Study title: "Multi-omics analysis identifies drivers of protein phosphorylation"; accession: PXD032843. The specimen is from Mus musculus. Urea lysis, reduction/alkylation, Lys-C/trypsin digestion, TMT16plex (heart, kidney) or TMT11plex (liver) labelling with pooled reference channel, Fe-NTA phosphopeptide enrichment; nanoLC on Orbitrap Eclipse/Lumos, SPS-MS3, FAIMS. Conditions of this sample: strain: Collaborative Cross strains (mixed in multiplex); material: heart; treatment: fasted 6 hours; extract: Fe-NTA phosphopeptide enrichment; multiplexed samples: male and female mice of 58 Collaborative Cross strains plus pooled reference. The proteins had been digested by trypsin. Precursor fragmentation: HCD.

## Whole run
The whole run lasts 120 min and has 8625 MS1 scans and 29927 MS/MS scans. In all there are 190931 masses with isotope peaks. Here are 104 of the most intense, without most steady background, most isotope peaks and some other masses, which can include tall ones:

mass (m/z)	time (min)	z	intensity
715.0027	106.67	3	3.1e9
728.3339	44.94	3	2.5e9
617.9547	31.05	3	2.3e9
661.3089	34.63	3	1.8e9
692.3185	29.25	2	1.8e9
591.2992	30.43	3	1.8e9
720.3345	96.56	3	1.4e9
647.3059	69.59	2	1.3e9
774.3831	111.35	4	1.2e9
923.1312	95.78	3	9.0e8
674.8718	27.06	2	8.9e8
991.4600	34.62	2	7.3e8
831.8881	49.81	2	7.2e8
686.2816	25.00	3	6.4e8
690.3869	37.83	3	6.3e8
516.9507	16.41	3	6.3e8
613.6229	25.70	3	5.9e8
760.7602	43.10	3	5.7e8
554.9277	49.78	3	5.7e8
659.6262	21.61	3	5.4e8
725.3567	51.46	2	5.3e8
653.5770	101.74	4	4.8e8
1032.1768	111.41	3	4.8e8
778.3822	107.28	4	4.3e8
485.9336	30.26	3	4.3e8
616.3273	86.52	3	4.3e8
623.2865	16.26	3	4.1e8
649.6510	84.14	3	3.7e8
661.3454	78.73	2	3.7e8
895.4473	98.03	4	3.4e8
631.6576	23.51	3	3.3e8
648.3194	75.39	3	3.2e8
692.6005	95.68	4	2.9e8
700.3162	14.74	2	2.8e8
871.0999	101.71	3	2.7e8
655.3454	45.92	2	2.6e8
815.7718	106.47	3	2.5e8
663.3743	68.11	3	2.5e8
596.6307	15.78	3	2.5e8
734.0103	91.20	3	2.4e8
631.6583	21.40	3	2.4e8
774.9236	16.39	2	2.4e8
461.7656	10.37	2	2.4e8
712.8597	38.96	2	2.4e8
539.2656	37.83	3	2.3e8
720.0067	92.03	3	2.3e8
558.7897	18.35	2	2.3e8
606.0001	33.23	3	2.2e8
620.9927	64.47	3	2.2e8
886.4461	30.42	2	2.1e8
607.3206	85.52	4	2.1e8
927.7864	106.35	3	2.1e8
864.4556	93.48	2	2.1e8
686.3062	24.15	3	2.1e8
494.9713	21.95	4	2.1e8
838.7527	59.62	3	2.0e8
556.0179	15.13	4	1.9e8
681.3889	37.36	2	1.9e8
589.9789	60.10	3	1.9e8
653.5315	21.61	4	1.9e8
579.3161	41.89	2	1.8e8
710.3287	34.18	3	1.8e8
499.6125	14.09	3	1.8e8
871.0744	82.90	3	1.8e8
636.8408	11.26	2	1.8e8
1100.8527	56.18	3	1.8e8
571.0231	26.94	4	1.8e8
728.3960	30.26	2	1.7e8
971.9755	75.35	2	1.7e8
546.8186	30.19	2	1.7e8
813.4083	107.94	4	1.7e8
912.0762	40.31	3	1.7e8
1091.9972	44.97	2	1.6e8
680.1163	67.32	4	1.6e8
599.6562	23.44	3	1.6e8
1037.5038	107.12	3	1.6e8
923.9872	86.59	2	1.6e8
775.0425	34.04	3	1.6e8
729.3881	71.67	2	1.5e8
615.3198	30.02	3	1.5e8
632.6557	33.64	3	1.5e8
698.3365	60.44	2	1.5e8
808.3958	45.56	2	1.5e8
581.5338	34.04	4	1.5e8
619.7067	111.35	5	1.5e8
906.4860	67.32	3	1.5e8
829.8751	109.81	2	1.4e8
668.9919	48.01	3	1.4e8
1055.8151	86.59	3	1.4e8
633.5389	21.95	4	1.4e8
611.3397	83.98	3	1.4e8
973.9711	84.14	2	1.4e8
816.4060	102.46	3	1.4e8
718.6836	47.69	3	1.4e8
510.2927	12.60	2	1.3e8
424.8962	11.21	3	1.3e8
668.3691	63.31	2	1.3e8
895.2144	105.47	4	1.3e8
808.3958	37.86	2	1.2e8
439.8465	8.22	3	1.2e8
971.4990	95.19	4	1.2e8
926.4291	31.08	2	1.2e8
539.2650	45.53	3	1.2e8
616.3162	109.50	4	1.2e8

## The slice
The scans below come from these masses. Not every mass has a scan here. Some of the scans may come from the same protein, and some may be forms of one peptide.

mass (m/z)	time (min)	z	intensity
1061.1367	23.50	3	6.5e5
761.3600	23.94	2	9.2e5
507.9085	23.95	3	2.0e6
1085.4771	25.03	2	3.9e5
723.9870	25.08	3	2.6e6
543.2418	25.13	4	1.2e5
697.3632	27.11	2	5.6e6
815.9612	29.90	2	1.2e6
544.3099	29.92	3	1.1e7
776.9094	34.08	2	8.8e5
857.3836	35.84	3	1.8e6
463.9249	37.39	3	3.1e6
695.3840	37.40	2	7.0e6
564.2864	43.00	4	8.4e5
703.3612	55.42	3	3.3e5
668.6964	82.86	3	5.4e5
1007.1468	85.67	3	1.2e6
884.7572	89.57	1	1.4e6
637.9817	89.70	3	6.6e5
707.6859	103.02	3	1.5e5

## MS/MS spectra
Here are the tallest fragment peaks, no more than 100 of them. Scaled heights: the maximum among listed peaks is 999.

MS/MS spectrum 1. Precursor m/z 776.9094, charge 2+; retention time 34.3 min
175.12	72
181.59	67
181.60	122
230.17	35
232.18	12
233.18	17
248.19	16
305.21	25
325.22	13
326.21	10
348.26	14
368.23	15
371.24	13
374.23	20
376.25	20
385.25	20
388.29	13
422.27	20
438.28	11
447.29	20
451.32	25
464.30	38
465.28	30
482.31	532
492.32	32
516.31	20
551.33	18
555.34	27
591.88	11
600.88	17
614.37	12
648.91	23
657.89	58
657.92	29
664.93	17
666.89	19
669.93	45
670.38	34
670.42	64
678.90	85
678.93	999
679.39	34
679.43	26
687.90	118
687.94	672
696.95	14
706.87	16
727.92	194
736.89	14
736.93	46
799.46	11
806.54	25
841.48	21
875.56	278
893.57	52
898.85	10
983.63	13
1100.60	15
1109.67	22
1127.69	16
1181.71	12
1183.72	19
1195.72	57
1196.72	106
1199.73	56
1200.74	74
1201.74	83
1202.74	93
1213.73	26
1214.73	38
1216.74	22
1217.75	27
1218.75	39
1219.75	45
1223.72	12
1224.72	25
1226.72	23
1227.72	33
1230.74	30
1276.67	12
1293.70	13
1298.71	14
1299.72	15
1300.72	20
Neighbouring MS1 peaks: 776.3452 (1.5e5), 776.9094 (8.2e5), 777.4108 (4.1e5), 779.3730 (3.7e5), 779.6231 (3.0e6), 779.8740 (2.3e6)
Matched peaks: 175.12 [y1 +R] | 385.25 [y3 +PL] | 482.31 [y4 +P] | 368.23 [y3-NH3] | 464.30 [y4-H2O] | 465.28 [y4-NH3] | 551.33 [y5-H3PO4] | 983.63 [y6-H3PO4] | 492.32 [y6-H3PO4++] | 806.54 [b2-H3PO4] | 727.92 [precursor-H3PO4++] | 305.21 [intact tag]
Suggested sequence: (tmtpro)-S(ph)K(tmtpro)S(ph)PPLR (confidence 90%)
Protein: Serine/threonine-protein kinase PRP4 homolog (Prp4k, Q61136)

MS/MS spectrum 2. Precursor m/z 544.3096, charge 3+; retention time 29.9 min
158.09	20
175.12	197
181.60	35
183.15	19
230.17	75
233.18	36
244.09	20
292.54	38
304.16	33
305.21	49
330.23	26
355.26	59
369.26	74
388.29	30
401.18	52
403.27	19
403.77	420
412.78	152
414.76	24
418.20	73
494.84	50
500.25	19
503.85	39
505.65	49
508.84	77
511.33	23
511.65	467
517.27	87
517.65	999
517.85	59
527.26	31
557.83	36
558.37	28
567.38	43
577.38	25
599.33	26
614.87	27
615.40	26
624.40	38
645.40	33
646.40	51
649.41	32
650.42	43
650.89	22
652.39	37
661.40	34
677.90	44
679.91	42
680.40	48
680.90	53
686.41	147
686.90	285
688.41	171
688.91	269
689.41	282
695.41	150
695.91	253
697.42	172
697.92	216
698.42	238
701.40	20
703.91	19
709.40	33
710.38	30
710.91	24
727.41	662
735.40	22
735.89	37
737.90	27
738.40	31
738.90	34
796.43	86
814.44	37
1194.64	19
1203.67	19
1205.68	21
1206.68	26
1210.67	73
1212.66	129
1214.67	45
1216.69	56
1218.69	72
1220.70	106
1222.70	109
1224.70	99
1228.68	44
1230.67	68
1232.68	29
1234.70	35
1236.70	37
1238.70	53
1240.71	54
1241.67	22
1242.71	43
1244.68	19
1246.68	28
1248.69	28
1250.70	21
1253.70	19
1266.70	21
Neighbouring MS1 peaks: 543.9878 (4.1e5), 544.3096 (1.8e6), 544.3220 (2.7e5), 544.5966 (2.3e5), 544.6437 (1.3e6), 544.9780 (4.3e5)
Matched peaks: 175.12 [y1 +R] | 304.16 [y2 +E] | 418.20 [y3 +N] | 517.27 [y4 +V] | 727.41 [y6 +PI] | 369.26 [b1++ +(tmtpro)-K(tmtpro)] | 557.83 [b4++ +S(ph)PI] | 158.09 [y1-NH3] | 401.18 [y3-NH3] | 500.25 [y4-NH3] | 709.40 [y6-H2O] | 710.38 [y6-NH3] | 796.43 [y7-H3PO4] | 403.77 [b2-H3PO4++] | 508.84 [b4-H3PO4++] | 558.37 [b5-H3PO4++] | 615.40 [b6-H3PO4++] | 511.65 [precursor-H3PO4+++] | 305.21 [intact tag]
Suggested sequence: (tmtpro)-K(tmtpro)S(ph)PIVNER (confidence 99%)
Protein: Serine/threonine-protein kinase PRP4 homolog (Prp4k, Q61136)

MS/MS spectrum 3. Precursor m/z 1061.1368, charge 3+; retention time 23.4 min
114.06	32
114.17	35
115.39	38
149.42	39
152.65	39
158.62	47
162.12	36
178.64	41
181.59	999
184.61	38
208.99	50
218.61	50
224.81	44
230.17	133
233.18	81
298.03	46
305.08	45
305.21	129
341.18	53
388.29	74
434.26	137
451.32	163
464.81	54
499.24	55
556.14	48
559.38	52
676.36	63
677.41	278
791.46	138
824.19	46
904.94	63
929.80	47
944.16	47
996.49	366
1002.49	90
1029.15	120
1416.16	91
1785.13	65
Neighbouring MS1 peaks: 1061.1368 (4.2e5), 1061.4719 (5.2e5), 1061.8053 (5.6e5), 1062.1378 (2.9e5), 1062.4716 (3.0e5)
Matched peaks: 451.32 [y1 +K(tmtpro)] | 677.41 [y3 +PE] | 791.46 [y4 +N] | 434.26 [b1 +(tmtpro)-E] | 676.36 [b3 +NQ] | 305.21 [intact tag]
Suggested sequence: (tmtpro)-ENQSEGK(tmtpro)GSDS(ph)DS(ph)EGDNPEK(tmtpro) (confidence 15%); or (tmtpro)-ENQSEGK(tmtpro)GS(ph)DSDS(ph)EGDNPEK(tmtpro) (confidence 15%); or (tmtpro)-ENQSEGK(tmtpro)GS(ph)DS(ph)DSEGDNPEK(tmtpro) (confidence 15%); or (tmtpro)-ENQS(ph)EGK(tmtpro)GSDSDS(ph)EGDNPEK(tmtpro) (confidence 15%)
The doubt is over which residue is modified.
Protein: Vacuolar protein sorting-associated protein 4A (Vps4a, Q8VEJ9), if the peptide is right

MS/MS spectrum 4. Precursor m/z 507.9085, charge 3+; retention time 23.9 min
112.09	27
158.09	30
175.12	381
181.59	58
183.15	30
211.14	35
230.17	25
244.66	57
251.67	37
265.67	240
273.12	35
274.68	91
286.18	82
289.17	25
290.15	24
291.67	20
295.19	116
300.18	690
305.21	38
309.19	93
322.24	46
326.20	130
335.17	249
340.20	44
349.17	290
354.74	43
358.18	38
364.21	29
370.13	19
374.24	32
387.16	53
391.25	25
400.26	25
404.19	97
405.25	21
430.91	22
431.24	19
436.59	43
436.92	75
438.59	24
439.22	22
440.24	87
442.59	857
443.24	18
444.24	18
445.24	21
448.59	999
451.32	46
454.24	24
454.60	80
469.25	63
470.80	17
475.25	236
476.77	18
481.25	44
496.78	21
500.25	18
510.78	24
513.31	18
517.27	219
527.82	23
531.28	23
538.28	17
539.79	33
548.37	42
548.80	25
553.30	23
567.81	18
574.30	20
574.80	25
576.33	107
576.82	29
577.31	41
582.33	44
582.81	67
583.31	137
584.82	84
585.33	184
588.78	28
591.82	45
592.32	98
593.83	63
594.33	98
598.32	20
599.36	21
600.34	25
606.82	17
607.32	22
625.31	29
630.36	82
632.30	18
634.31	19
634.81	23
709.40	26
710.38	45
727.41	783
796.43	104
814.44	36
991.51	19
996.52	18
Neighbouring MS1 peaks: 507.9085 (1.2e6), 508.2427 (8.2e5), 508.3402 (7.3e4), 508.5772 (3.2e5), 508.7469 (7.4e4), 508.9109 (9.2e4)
Matched peaks: 175.12 [y1 +R] | 290.15 [y2 +D] | 404.19 [y3 +N] | 517.27 [y4 +L] | 630.36 [y5 +L] | 727.41 [y6 +P] | 364.21 [y6++] | 158.09 [y1-NH3] | 273.12 [y2-NH3] | 387.16 [y3-NH3] | 500.25 [y4-NH3] | 709.40 [y6-H2O] | 710.38 [y6-NH3] | 796.43 [y7-H3PO4] | 476.77 [y8-H3PO4++] | 265.67 [b2-H3PO4++] | 349.17 [b3-H3PO4++] | 454.24 [b5-H3PO4++] | 510.78 [b6-H3PO4++] | 567.81 [b7-H3PO4++] | 625.31 [b8-H3PO4++] | 475.25 [precursor-H3PO4+++] | 553.30 [internal PLLND] | 112.09 [imm. R-NH3] | 305.21 [intact tag]
Suggested sequence: (tmtpro)-S(ph)RS(ph)PLLNDR (confidence 99%)
Protein: Serine/threonine-protein kinase PRP4 homolog (Prp4k, Q61136)

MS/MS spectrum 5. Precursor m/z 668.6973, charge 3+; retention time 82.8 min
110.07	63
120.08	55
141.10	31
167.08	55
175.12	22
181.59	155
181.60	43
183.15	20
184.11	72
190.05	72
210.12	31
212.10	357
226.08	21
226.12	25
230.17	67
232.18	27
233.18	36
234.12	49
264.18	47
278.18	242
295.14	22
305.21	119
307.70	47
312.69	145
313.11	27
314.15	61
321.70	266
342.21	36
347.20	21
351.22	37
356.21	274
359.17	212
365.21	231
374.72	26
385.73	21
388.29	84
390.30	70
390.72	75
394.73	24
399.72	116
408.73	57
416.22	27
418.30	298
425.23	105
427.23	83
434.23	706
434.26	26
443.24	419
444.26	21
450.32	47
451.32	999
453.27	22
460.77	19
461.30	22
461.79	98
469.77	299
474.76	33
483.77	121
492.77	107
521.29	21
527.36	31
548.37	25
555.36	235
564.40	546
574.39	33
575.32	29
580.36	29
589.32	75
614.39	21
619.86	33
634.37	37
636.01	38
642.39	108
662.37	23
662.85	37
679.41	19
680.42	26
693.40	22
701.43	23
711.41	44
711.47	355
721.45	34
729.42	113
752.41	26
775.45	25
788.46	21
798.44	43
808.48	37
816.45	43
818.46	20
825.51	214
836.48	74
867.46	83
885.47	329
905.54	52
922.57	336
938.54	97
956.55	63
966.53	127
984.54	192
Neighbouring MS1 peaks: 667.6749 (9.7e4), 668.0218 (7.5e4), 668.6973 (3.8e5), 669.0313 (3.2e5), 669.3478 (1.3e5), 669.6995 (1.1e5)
Matched peaks: 451.32 [y1 +K(tmtpro)] | 564.40 [y2 +L] | 711.47 [y3 +F] | 825.51 [y4 +N] | 922.57 [y5 +P] | 461.79 [y5++] | 418.30 [b1 +(tmtpro)-L] | 555.36 [b2 +H] | 278.18 [b2++] | 642.39 [b3 +S] | 321.70 [b3++] | 729.42 [b4 +S] | 365.21 [b4++] | 816.45 [b5 +S] | 408.73 [b5++] | 808.48 [y4-NH3] | 905.54 [y5-NH3] | 453.27 [y5-NH3++] | 312.69 [b3-H2O++] | 711.41 [b4-H2O] | 356.21 [b4-H2O++] | 798.44 [b5-H2O] | 399.72 [b5-H2O++] | 885.47 [b6-H3PO4] | 443.24 [b6-H3PO4++] | 984.54 [b7-H3PO4] | 492.77 [b7-H3PO4++] | 390.30 [a1] | 527.36 [a2] | 614.39 [a3] | 701.43 [a4] | 788.46 [a5] | 184.11 [internal PN-CO] | 212.10 [internal PN] | 359.17 [internal PNF] | 110.07 [imm. H] | 120.08 [imm. F] | 305.21 [intact tag]
Suggested sequence: (tmtpro)-LHSSSS(ph)VPNFLK(tmtpro) (confidence 95%)
Protein: TBC1 domain family member 1 (Tbc1d1, Q60949)

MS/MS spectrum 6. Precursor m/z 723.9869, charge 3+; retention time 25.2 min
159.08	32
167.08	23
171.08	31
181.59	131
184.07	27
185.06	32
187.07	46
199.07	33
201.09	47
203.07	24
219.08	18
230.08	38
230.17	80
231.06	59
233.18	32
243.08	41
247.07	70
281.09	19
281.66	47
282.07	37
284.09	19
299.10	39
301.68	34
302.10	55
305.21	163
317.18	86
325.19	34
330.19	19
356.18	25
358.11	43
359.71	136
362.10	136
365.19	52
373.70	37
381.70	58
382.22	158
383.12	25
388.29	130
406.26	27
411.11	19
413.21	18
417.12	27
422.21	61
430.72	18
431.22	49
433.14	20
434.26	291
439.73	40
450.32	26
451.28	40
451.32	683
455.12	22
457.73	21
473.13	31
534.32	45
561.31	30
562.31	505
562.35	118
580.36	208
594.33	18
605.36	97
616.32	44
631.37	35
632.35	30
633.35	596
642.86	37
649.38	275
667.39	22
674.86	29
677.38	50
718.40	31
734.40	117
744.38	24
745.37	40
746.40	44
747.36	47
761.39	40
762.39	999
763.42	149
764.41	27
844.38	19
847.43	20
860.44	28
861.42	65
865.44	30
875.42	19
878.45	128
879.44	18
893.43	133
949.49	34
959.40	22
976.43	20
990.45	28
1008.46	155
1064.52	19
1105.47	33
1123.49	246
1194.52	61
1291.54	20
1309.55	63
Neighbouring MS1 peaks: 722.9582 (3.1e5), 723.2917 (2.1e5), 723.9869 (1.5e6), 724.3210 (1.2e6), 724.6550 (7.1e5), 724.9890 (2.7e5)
Matched peaks: 451.32 [y1 +K(tmtpro)] | 580.36 [y2 +E] | 747.36 [y3 +S(ph)] | 976.43 [y5 +DN] | 434.26 [b1 +(tmtpro)-E] | 562.31 [b2 +Q] | 633.35 [b3 +A] | 762.39 [b4 +E] | 893.43 [b5 +M] | 1008.46 [b6 +D] | 1123.49 [b7 +D] | 1194.52 [b8 +A] | 1309.55 [b9 +D] | 562.35 [y2-H2O] | 649.38 [y3-H3PO4] | 325.19 [y3-H3PO4++] | 763.42 [y4-H3PO4] | 844.38 [y4-NH3] | 382.22 [y4-H3PO4++] | 878.45 [y5-H3PO4] | 959.40 [y5-NH3] | 439.73 [y5-H3PO4++] | 949.49 [y6-H3PO4] | 1064.52 [y7-H3PO4] | 616.32 [b3-NH3] | 744.38 [b4-H2O] | 745.37 [b4-NH3] | 875.42 [b5-H2O] | 990.45 [b6-H2O] | 1105.47 [b7-H2O] | 1291.54 [b9-H2O] | 406.26 [a1] | 534.32 [a2] | 605.36 [a3] | 734.40 [a4] | 865.44 [a5] | 159.08 [internal DA-CO] | 187.07 [internal DA] | 201.09 [internal AE] | 203.07 [internal DD-CO] | 219.08 [internal MD-CO] | 230.08 [internal DN] | 231.06 [internal DD] | 247.07 [internal MD] | 302.10 [internal DDA] | 362.10 [internal MDD] | 417.12 [internal DDAD] | 433.14 [internal MDDA] | 305.21 [intact tag]
Suggested sequence: (tmtpro)-EQAEMDDADNS(ph)EK(tmtpro) (confidence 99%)
Protein: Serine/threonine-protein kinase PRP4 homolog (Prp4k, Q61136)

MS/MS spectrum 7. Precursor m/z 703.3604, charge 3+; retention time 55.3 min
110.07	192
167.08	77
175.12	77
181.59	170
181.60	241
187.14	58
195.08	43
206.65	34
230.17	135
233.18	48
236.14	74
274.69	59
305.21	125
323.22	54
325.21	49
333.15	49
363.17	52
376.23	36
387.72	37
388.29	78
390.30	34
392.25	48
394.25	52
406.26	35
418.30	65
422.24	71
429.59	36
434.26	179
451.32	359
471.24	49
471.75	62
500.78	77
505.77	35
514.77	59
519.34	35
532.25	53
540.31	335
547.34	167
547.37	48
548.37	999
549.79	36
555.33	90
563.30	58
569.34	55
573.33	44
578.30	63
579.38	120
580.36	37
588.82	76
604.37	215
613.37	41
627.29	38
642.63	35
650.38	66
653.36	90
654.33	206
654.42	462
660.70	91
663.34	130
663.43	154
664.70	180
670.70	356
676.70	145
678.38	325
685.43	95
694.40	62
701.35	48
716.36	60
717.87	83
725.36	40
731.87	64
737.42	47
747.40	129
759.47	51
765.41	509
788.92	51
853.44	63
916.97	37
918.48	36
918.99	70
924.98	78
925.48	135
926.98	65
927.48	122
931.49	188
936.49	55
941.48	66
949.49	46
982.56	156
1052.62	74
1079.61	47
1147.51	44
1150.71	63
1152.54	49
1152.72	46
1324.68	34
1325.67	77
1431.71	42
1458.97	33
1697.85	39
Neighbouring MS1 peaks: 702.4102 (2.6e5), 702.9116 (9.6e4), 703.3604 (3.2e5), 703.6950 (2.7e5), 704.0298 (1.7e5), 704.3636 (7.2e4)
Matched peaks: 451.32 [y1 +K(tmtpro)] | 548.37 [y2 +P] | 274.69 [y2++] | 685.43 [y3 +H] | 982.56 [y6 +PAE] | 1079.61 [y7 +P] | 540.31 [y7++] | 434.26 [b1 +(tmtpro)-E] | 547.34 [b2 +L] | 678.38 [b3 +M] | 765.41 [b4 +S] | 788.92 [y12-H3PO4++] | 747.40 [b4-H2O] | 931.49 [b6-H3PO4] | 1325.67 [b10-H3PO4] | 731.87 [b11-H3PO4++] | 406.26 [a1] | 519.34 [a2] | 650.38 [a3] | 737.42 [a4] | 670.70 [precursor-H3PO4+++] | 532.25 [internal PPAEH] | 110.07 [imm. H] | 305.21 [intact tag]
Suggested sequence: (tmtpro)-ELMSPS(ph)PPAEHPK(tmtpro) (confidence 95%)
Protein: Proline and serine-rich protein 2 (Proser2, Q8C5R2)

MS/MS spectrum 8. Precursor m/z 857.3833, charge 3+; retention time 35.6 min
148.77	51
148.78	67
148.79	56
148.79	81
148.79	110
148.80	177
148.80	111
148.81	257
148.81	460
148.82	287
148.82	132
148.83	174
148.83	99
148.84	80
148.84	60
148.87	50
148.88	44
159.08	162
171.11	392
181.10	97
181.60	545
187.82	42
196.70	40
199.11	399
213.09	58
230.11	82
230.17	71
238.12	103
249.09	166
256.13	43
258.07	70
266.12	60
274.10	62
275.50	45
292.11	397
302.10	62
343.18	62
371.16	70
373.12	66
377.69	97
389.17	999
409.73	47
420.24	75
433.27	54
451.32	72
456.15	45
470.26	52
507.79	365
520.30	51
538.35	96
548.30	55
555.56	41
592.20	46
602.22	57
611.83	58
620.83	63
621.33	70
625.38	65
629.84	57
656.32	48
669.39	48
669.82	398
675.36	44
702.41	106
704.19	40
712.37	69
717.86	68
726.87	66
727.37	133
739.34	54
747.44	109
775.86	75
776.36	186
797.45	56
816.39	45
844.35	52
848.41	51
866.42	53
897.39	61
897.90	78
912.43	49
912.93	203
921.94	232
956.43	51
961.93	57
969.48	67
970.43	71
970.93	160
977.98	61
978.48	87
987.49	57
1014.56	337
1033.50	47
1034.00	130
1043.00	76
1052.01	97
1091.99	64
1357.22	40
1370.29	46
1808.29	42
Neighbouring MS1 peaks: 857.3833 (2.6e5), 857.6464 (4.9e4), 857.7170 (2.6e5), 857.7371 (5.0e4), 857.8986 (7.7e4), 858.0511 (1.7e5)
Matched peaks: 292.11 [y3 +TGD] | 389.17 [y4 +P] | 433.27 [b1 +(tmtpro)-Q] | 520.30 [b2 +S] | 747.44 [b4 +AR] | 669.82 [b9++] | 775.86 [b11++ +PD] | 970.43 [b14++ +C(cam)TQ] | 274.10 [y3-H2O] | 371.16 [y4-H2O] | 1014.56 [b7-H3PO4] | 507.79 [b7-H3PO4++] | 620.83 [b9-H3PO4++] | 726.87 [b11-H3PO4++] | 897.39 [b13-H2O++] | 977.98 [b15-H3PO4++] | 238.12 [internal PTG-H2O] | 256.13 [internal PTG] | 373.12 [internal PDC(cam)] | 592.20 [internal PST(ph)PE] | 602.22 [internal PDC(cam)TQ] | 621.33 [b9-H3PO4++ isotope] | 897.90 [b13-H2O++ isotope] | 970.93 [b14++ isotope] | 978.48 [b15-H3PO4++ isotope]
Suggested sequence: (tmtpro)-QSARPST(ph)PEPDC(cam)TQLEPTGD (confidence 65%); or (tmtpro)-QSARPS(ph)TPEPDC(cam)TQLEPTGD (confidence 30%)
The doubt is over which residue is modified.
Protein: TBC1 domain family member 1 (Tbc1d1, Q60949)

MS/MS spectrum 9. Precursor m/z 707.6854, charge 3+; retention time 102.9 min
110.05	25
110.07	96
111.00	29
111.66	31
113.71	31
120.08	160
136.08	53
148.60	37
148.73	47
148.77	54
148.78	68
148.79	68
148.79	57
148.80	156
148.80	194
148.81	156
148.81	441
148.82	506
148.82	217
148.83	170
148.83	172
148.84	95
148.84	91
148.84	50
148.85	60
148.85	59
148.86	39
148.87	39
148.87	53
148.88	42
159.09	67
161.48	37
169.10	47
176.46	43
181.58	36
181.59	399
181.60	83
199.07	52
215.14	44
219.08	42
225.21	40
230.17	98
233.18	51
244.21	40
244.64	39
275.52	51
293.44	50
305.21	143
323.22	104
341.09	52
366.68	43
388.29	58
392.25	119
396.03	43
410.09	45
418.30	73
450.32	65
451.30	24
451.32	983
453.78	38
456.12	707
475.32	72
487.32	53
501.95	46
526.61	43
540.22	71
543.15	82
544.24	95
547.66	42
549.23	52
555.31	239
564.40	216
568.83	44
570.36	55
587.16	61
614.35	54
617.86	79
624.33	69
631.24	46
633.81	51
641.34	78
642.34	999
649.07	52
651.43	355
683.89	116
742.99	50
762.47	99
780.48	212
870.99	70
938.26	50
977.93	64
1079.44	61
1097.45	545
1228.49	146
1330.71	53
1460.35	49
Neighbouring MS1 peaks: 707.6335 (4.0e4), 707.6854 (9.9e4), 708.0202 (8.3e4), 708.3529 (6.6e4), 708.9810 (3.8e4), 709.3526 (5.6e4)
Matched peaks: 451.32 [y1 +K(tmtpro)] | 564.40 [y2 +I] | 651.43 [y3 +S] | 780.48 [y4 +E] | 392.25 [b1 +(tmtpro)-S] | 555.31 [b2 +Y] | 642.34 [b3 +S] | 1097.45 [b6 +PY(ph)D] | 1228.49 [b7 +M] | 762.47 [y4-H2O] | 624.33 [b3-H2O] | 1079.44 [b6-H2O] | 614.35 [a3] | 456.12 [internal PY(ph)D] | 543.15 [internal SPY(ph)D] | 587.16 [internal PY(ph)DM] | 136.08 [imm. Y] | 305.21 [intact tag]
Suggested sequence: (tmtpro)-SYSPY(ph)DMLESIK(tmtpro) (confidence 99%)
Protein: Annexin A2 (Anxa2, P07356)

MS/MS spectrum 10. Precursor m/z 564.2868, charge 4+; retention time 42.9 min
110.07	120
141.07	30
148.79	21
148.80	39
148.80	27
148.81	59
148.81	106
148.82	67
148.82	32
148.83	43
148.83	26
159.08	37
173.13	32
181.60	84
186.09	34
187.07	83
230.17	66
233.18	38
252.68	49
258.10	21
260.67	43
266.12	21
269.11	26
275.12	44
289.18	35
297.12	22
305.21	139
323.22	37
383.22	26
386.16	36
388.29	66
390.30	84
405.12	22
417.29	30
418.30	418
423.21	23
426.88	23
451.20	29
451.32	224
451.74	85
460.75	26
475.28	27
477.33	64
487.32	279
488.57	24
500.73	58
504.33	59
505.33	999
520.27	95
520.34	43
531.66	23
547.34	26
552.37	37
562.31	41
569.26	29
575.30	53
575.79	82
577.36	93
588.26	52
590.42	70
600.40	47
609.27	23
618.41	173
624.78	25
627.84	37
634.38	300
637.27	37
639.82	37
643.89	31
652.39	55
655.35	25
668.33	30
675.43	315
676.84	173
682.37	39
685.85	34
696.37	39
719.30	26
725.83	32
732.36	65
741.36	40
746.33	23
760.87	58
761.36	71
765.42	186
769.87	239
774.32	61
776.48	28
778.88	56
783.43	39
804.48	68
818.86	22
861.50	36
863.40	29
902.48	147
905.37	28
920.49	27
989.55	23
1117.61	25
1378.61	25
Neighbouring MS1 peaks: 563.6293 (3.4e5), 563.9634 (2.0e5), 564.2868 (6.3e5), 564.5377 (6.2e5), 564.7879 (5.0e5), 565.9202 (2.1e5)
Matched peaks: 451.32 [y1 +K(tmtpro)] | 732.36 [y4 +GGS(ph)] | 863.40 [y5 +M] | 500.73 [y6++ +H] | 569.26 [y7++ +H] | 725.83 [y10++ +GQQ] | 818.86 [y12++ +GE] | 418.30 [b1 +(tmtpro)-L] | 505.33 [b2 +S] | 618.41 [b3 +I] | 675.43 [b4 +G] | 804.48 [b5 +E] | 861.50 [b6 +G] | 989.55 [b7 +Q] | 1117.61 [b8 +Q] | 627.84 [b9++ +H] | 696.37 [b10++ +H] | 520.34 [y2-H3PO4] | 260.67 [y2-H3PO4++] | 577.36 [y3-H3PO4] | 289.18 [y3-H3PO4++] | 634.38 [y4-H3PO4] | 765.42 [y5-H3PO4] | 383.22 [y5-H3PO4++] | 902.48 [y6-H3PO4] | 451.74 [y6-H3PO4++] | 520.27 [y7-H3PO4++] | 624.78 [y8-NH3++] | 676.84 [y10-H3PO4++] | 741.36 [y11-H3PO4++] | 769.87 [y12-H3PO4++] | 487.32 [b2-H2O] | 600.40 [b3-H2O] | 390.30 [a1] | 477.33 [a2] | 590.42 [a3] | 776.48 [a5] | 159.08 [internal GE-CO] | 186.09 [internal GQ] | 187.07 [internal GE] | 266.12 [internal QH] | 269.11 [internal HM] | 275.12 [internal HH] | 451.20 [internal GQQH] | 110.07 [imm. H] | 305.21 [intact tag]
Suggested sequence: (tmtpro)-LSIGEGQQHHMGGS(ph)K(tmtpro) (confidence 99%)
Protein: Fibrinogen gamma chain (Fgg, Q8VCM7)

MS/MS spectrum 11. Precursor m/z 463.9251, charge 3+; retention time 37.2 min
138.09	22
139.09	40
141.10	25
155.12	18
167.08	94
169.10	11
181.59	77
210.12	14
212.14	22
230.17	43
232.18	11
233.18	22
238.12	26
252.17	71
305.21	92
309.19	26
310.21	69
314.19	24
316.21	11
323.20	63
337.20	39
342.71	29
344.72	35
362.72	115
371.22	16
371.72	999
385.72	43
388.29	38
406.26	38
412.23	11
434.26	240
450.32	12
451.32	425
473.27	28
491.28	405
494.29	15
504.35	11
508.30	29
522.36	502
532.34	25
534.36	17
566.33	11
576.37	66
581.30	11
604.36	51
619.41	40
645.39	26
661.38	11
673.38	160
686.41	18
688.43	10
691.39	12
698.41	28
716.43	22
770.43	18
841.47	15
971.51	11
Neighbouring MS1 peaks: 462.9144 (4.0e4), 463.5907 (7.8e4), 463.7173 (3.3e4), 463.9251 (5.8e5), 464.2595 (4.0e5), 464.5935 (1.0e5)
Matched peaks: 451.32 [y1 +K(tmtpro)] | 522.36 [y2 +A] | 619.41 [y3 +P] | 310.21 [y3++] | 434.26 [b1 +(tmtpro)-E] | 491.28 [b2 +G] | 604.36 [b3 +L] | 504.35 [y2-H2O] | 688.43 [y4-H3PO4] | 344.72 [y4-H3PO4++] | 473.27 [b2-H2O] | 673.38 [b4-H3PO4] | 770.43 [b5-H3PO4] | 841.47 [b6-H3PO4] | 406.26 [a1] | 576.37 [a3] | 141.10 [internal PA-CO] | 169.10 [internal PA] | 305.21 [intact tag]
Suggested sequence: (tmtpro)-EGLS(ph)PAK(tmtpro) (confidence 99%)
Protein: Serine/threonine-protein kinase PRP4 homolog (Prp4k, Q61136)

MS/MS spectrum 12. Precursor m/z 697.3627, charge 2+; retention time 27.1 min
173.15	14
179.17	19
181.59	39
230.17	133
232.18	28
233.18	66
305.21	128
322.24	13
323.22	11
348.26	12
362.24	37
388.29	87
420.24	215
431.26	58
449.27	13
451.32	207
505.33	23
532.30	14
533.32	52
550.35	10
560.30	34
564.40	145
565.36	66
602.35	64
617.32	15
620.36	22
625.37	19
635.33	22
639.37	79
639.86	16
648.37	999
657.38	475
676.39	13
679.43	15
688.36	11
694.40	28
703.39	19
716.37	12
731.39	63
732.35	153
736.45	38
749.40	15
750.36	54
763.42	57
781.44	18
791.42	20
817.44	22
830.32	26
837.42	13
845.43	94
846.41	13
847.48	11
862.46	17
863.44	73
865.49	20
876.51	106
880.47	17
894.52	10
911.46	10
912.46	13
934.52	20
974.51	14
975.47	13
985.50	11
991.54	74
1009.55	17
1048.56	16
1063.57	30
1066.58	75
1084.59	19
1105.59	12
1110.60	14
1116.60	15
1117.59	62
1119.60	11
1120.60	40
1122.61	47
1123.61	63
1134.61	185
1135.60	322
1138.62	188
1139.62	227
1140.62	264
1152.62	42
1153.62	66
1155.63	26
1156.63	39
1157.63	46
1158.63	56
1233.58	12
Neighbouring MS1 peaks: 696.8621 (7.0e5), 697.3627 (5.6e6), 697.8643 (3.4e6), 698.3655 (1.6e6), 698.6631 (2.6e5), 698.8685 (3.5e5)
Matched peaks: 451.32 [y1 +K(tmtpro)] | 564.40 [y2 +L] | 975.47 [y5 +DDT(ph)] | 362.24 [b1 +(tmtpro)-G] | 830.32 [b5] | 934.52 [y6-H3PO4] | 732.35 [b5-H3PO4] | 845.43 [b6-H3PO4] | 648.37 [precursor-H3PO4++] | 688.36 [precursor-H2O++] | 305.21 [intact tag]
Suggested sequence: (tmtpro)-GGDDT(ph)LK(tmtpro) (confidence 35%); or (tmtpro)-GGDT(ph)DLK(tmtpro) (confidence 10%); or (tmtpro)-GDGES(ph)LK(tmtpro) (confidence 5%); or (tmtpro)-DS(ph)GADLK(tmtpro) (confidence 5%)
Protein: WD repeat-containing protein 70 (Wdr70, Q3TWF6), if the peptide is right

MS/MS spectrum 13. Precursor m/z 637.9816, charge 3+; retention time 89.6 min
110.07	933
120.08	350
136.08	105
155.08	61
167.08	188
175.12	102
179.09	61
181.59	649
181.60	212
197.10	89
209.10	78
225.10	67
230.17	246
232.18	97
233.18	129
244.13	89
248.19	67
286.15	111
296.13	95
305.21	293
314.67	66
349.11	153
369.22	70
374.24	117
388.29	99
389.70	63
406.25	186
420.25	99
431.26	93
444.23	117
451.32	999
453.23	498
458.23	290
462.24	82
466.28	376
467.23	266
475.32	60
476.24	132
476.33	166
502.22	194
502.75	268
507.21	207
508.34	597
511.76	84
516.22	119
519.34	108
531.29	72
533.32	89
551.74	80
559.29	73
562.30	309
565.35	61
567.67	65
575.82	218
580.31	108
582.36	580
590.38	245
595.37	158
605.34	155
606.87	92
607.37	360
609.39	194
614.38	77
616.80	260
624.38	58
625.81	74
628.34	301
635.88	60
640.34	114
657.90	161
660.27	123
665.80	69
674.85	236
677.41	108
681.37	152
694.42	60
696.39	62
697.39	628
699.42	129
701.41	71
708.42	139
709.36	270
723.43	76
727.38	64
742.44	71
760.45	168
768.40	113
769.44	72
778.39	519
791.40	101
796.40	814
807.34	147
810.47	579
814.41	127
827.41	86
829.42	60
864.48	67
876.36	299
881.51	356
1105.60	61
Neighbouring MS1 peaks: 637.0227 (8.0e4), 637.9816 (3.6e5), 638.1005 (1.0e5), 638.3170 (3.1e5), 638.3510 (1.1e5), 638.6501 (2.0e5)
Matched peaks: 451.32 [y1 +K(tmtpro)] | 582.36 [y2 +M] | 697.39 [y3 +D] | 810.47 [y4 +L] | 881.51 [y5 +A] | 1105.60 [y7 +SH] | 660.27 [b3 +(tmtpro)-S(ph)GM] | 807.34 [b4 +F] | 516.22 [b6++ +SH] | 551.74 [b7++ +A] | 665.80 [b9++ +LD] | 864.48 [y5-NH3] | 431.26 [b2-H3PO4] | 562.30 [b3-H3PO4] | 709.36 [b4-H3PO4] | 796.40 [b5-H3PO4] | 876.36 [b5-H2O] | 467.23 [b6-H3PO4++] | 507.21 [b6-H2O++] | 502.75 [b7-H3PO4++] | 559.29 [b8-H3PO4++] | 616.80 [b9-H3PO4++] | 197.10 [internal SH-CO] | 209.10 [internal HA] | 225.10 [internal SH] | 296.13 [internal SHA] | 110.07 [imm. H] | 120.08 [imm. F] | 305.21 [intact tag]
Suggested sequence: (tmtpro)-S(ph)GMFSHALDMK(tmtpro) (confidence 99%)
Protein: Acetyl-coenzyme A transporter 1 (Slc33a1, Q99J27)

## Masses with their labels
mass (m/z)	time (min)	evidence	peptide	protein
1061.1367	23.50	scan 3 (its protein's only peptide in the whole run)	(tmtpro)-ENQSEGK(tmtpro)GSDS(ph)DS(ph)EGDNPEK(tmtpro) (only a guess)	Vps4a, if the peptide is right (rests on one peptide)
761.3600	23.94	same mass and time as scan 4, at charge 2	(tmtpro)-S(ph)RS(ph)PLLNDR	Prp4k
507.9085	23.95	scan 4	(tmtpro)-S(ph)RS(ph)PLLNDR	Prp4k
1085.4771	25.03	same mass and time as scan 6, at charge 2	(tmtpro)-EQAEMDDADNS(ph)EK(tmtpro)	Prp4k
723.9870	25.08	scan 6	(tmtpro)-EQAEMDDADNS(ph)EK(tmtpro)	Prp4k
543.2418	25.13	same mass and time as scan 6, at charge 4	(tmtpro)-EQAEMDDADNS(ph)EK(tmtpro)	Prp4k
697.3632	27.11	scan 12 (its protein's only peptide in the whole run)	(tmtpro)-GGDDT(ph)LK(tmtpro) (only a guess)	Wdr70, if the peptide is right (rests on one peptide)
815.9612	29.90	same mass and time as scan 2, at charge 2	(tmtpro)-K(tmtpro)S(ph)PIVNER	Prp4k
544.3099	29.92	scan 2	(tmtpro)-K(tmtpro)S(ph)PIVNER	Prp4k
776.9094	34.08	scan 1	(tmtpro)-S(ph)K(tmtpro)S(ph)PPLR	Prp4k
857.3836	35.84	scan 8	(tmtpro)-QSARPST(ph)PEPDC(cam)TQLEPTGD (site uncertain)	Tbc1d1
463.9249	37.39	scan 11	(tmtpro)-EGLS(ph)PAK(tmtpro)	Prp4k
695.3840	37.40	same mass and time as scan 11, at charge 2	(tmtpro)-EGLS(ph)PAK(tmtpro)	Prp4k
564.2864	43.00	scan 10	(tmtpro)-LSIGEGQQHHMGGS(ph)K(tmtpro)	Fgg
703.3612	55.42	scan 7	(tmtpro)-ELMSPS(ph)PPAEHPK(tmtpro)	Proser2
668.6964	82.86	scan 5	(tmtpro)-LHSSSS(ph)VPNFLK(tmtpro)	Tbc1d1
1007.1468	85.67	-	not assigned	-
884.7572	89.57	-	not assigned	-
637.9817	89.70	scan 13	(tmtpro)-S(ph)GMFSHALDMK(tmtpro)	Slc33a1
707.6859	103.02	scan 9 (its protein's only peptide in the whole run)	(tmtpro)-SYSPY(ph)DMLESIK(tmtpro)	Anxa2 (rests on one peptide)

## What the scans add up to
- Scans 1, 2, 4, 6 and 11: 5 peptides of Serine/threonine-protein kinase PRP4 homolog (Prp4k, Q61136). These scans cover residues 11-23, 91-97, 240-246, 277-284 and 366-374 of its 1007 residues.
- Scans 5 and 8: 2 peptides of TBC1 domain family member 1 (Tbc1d1, Q60949). These scans cover residues 695-706 and 1236-1255 of its 1255 residues.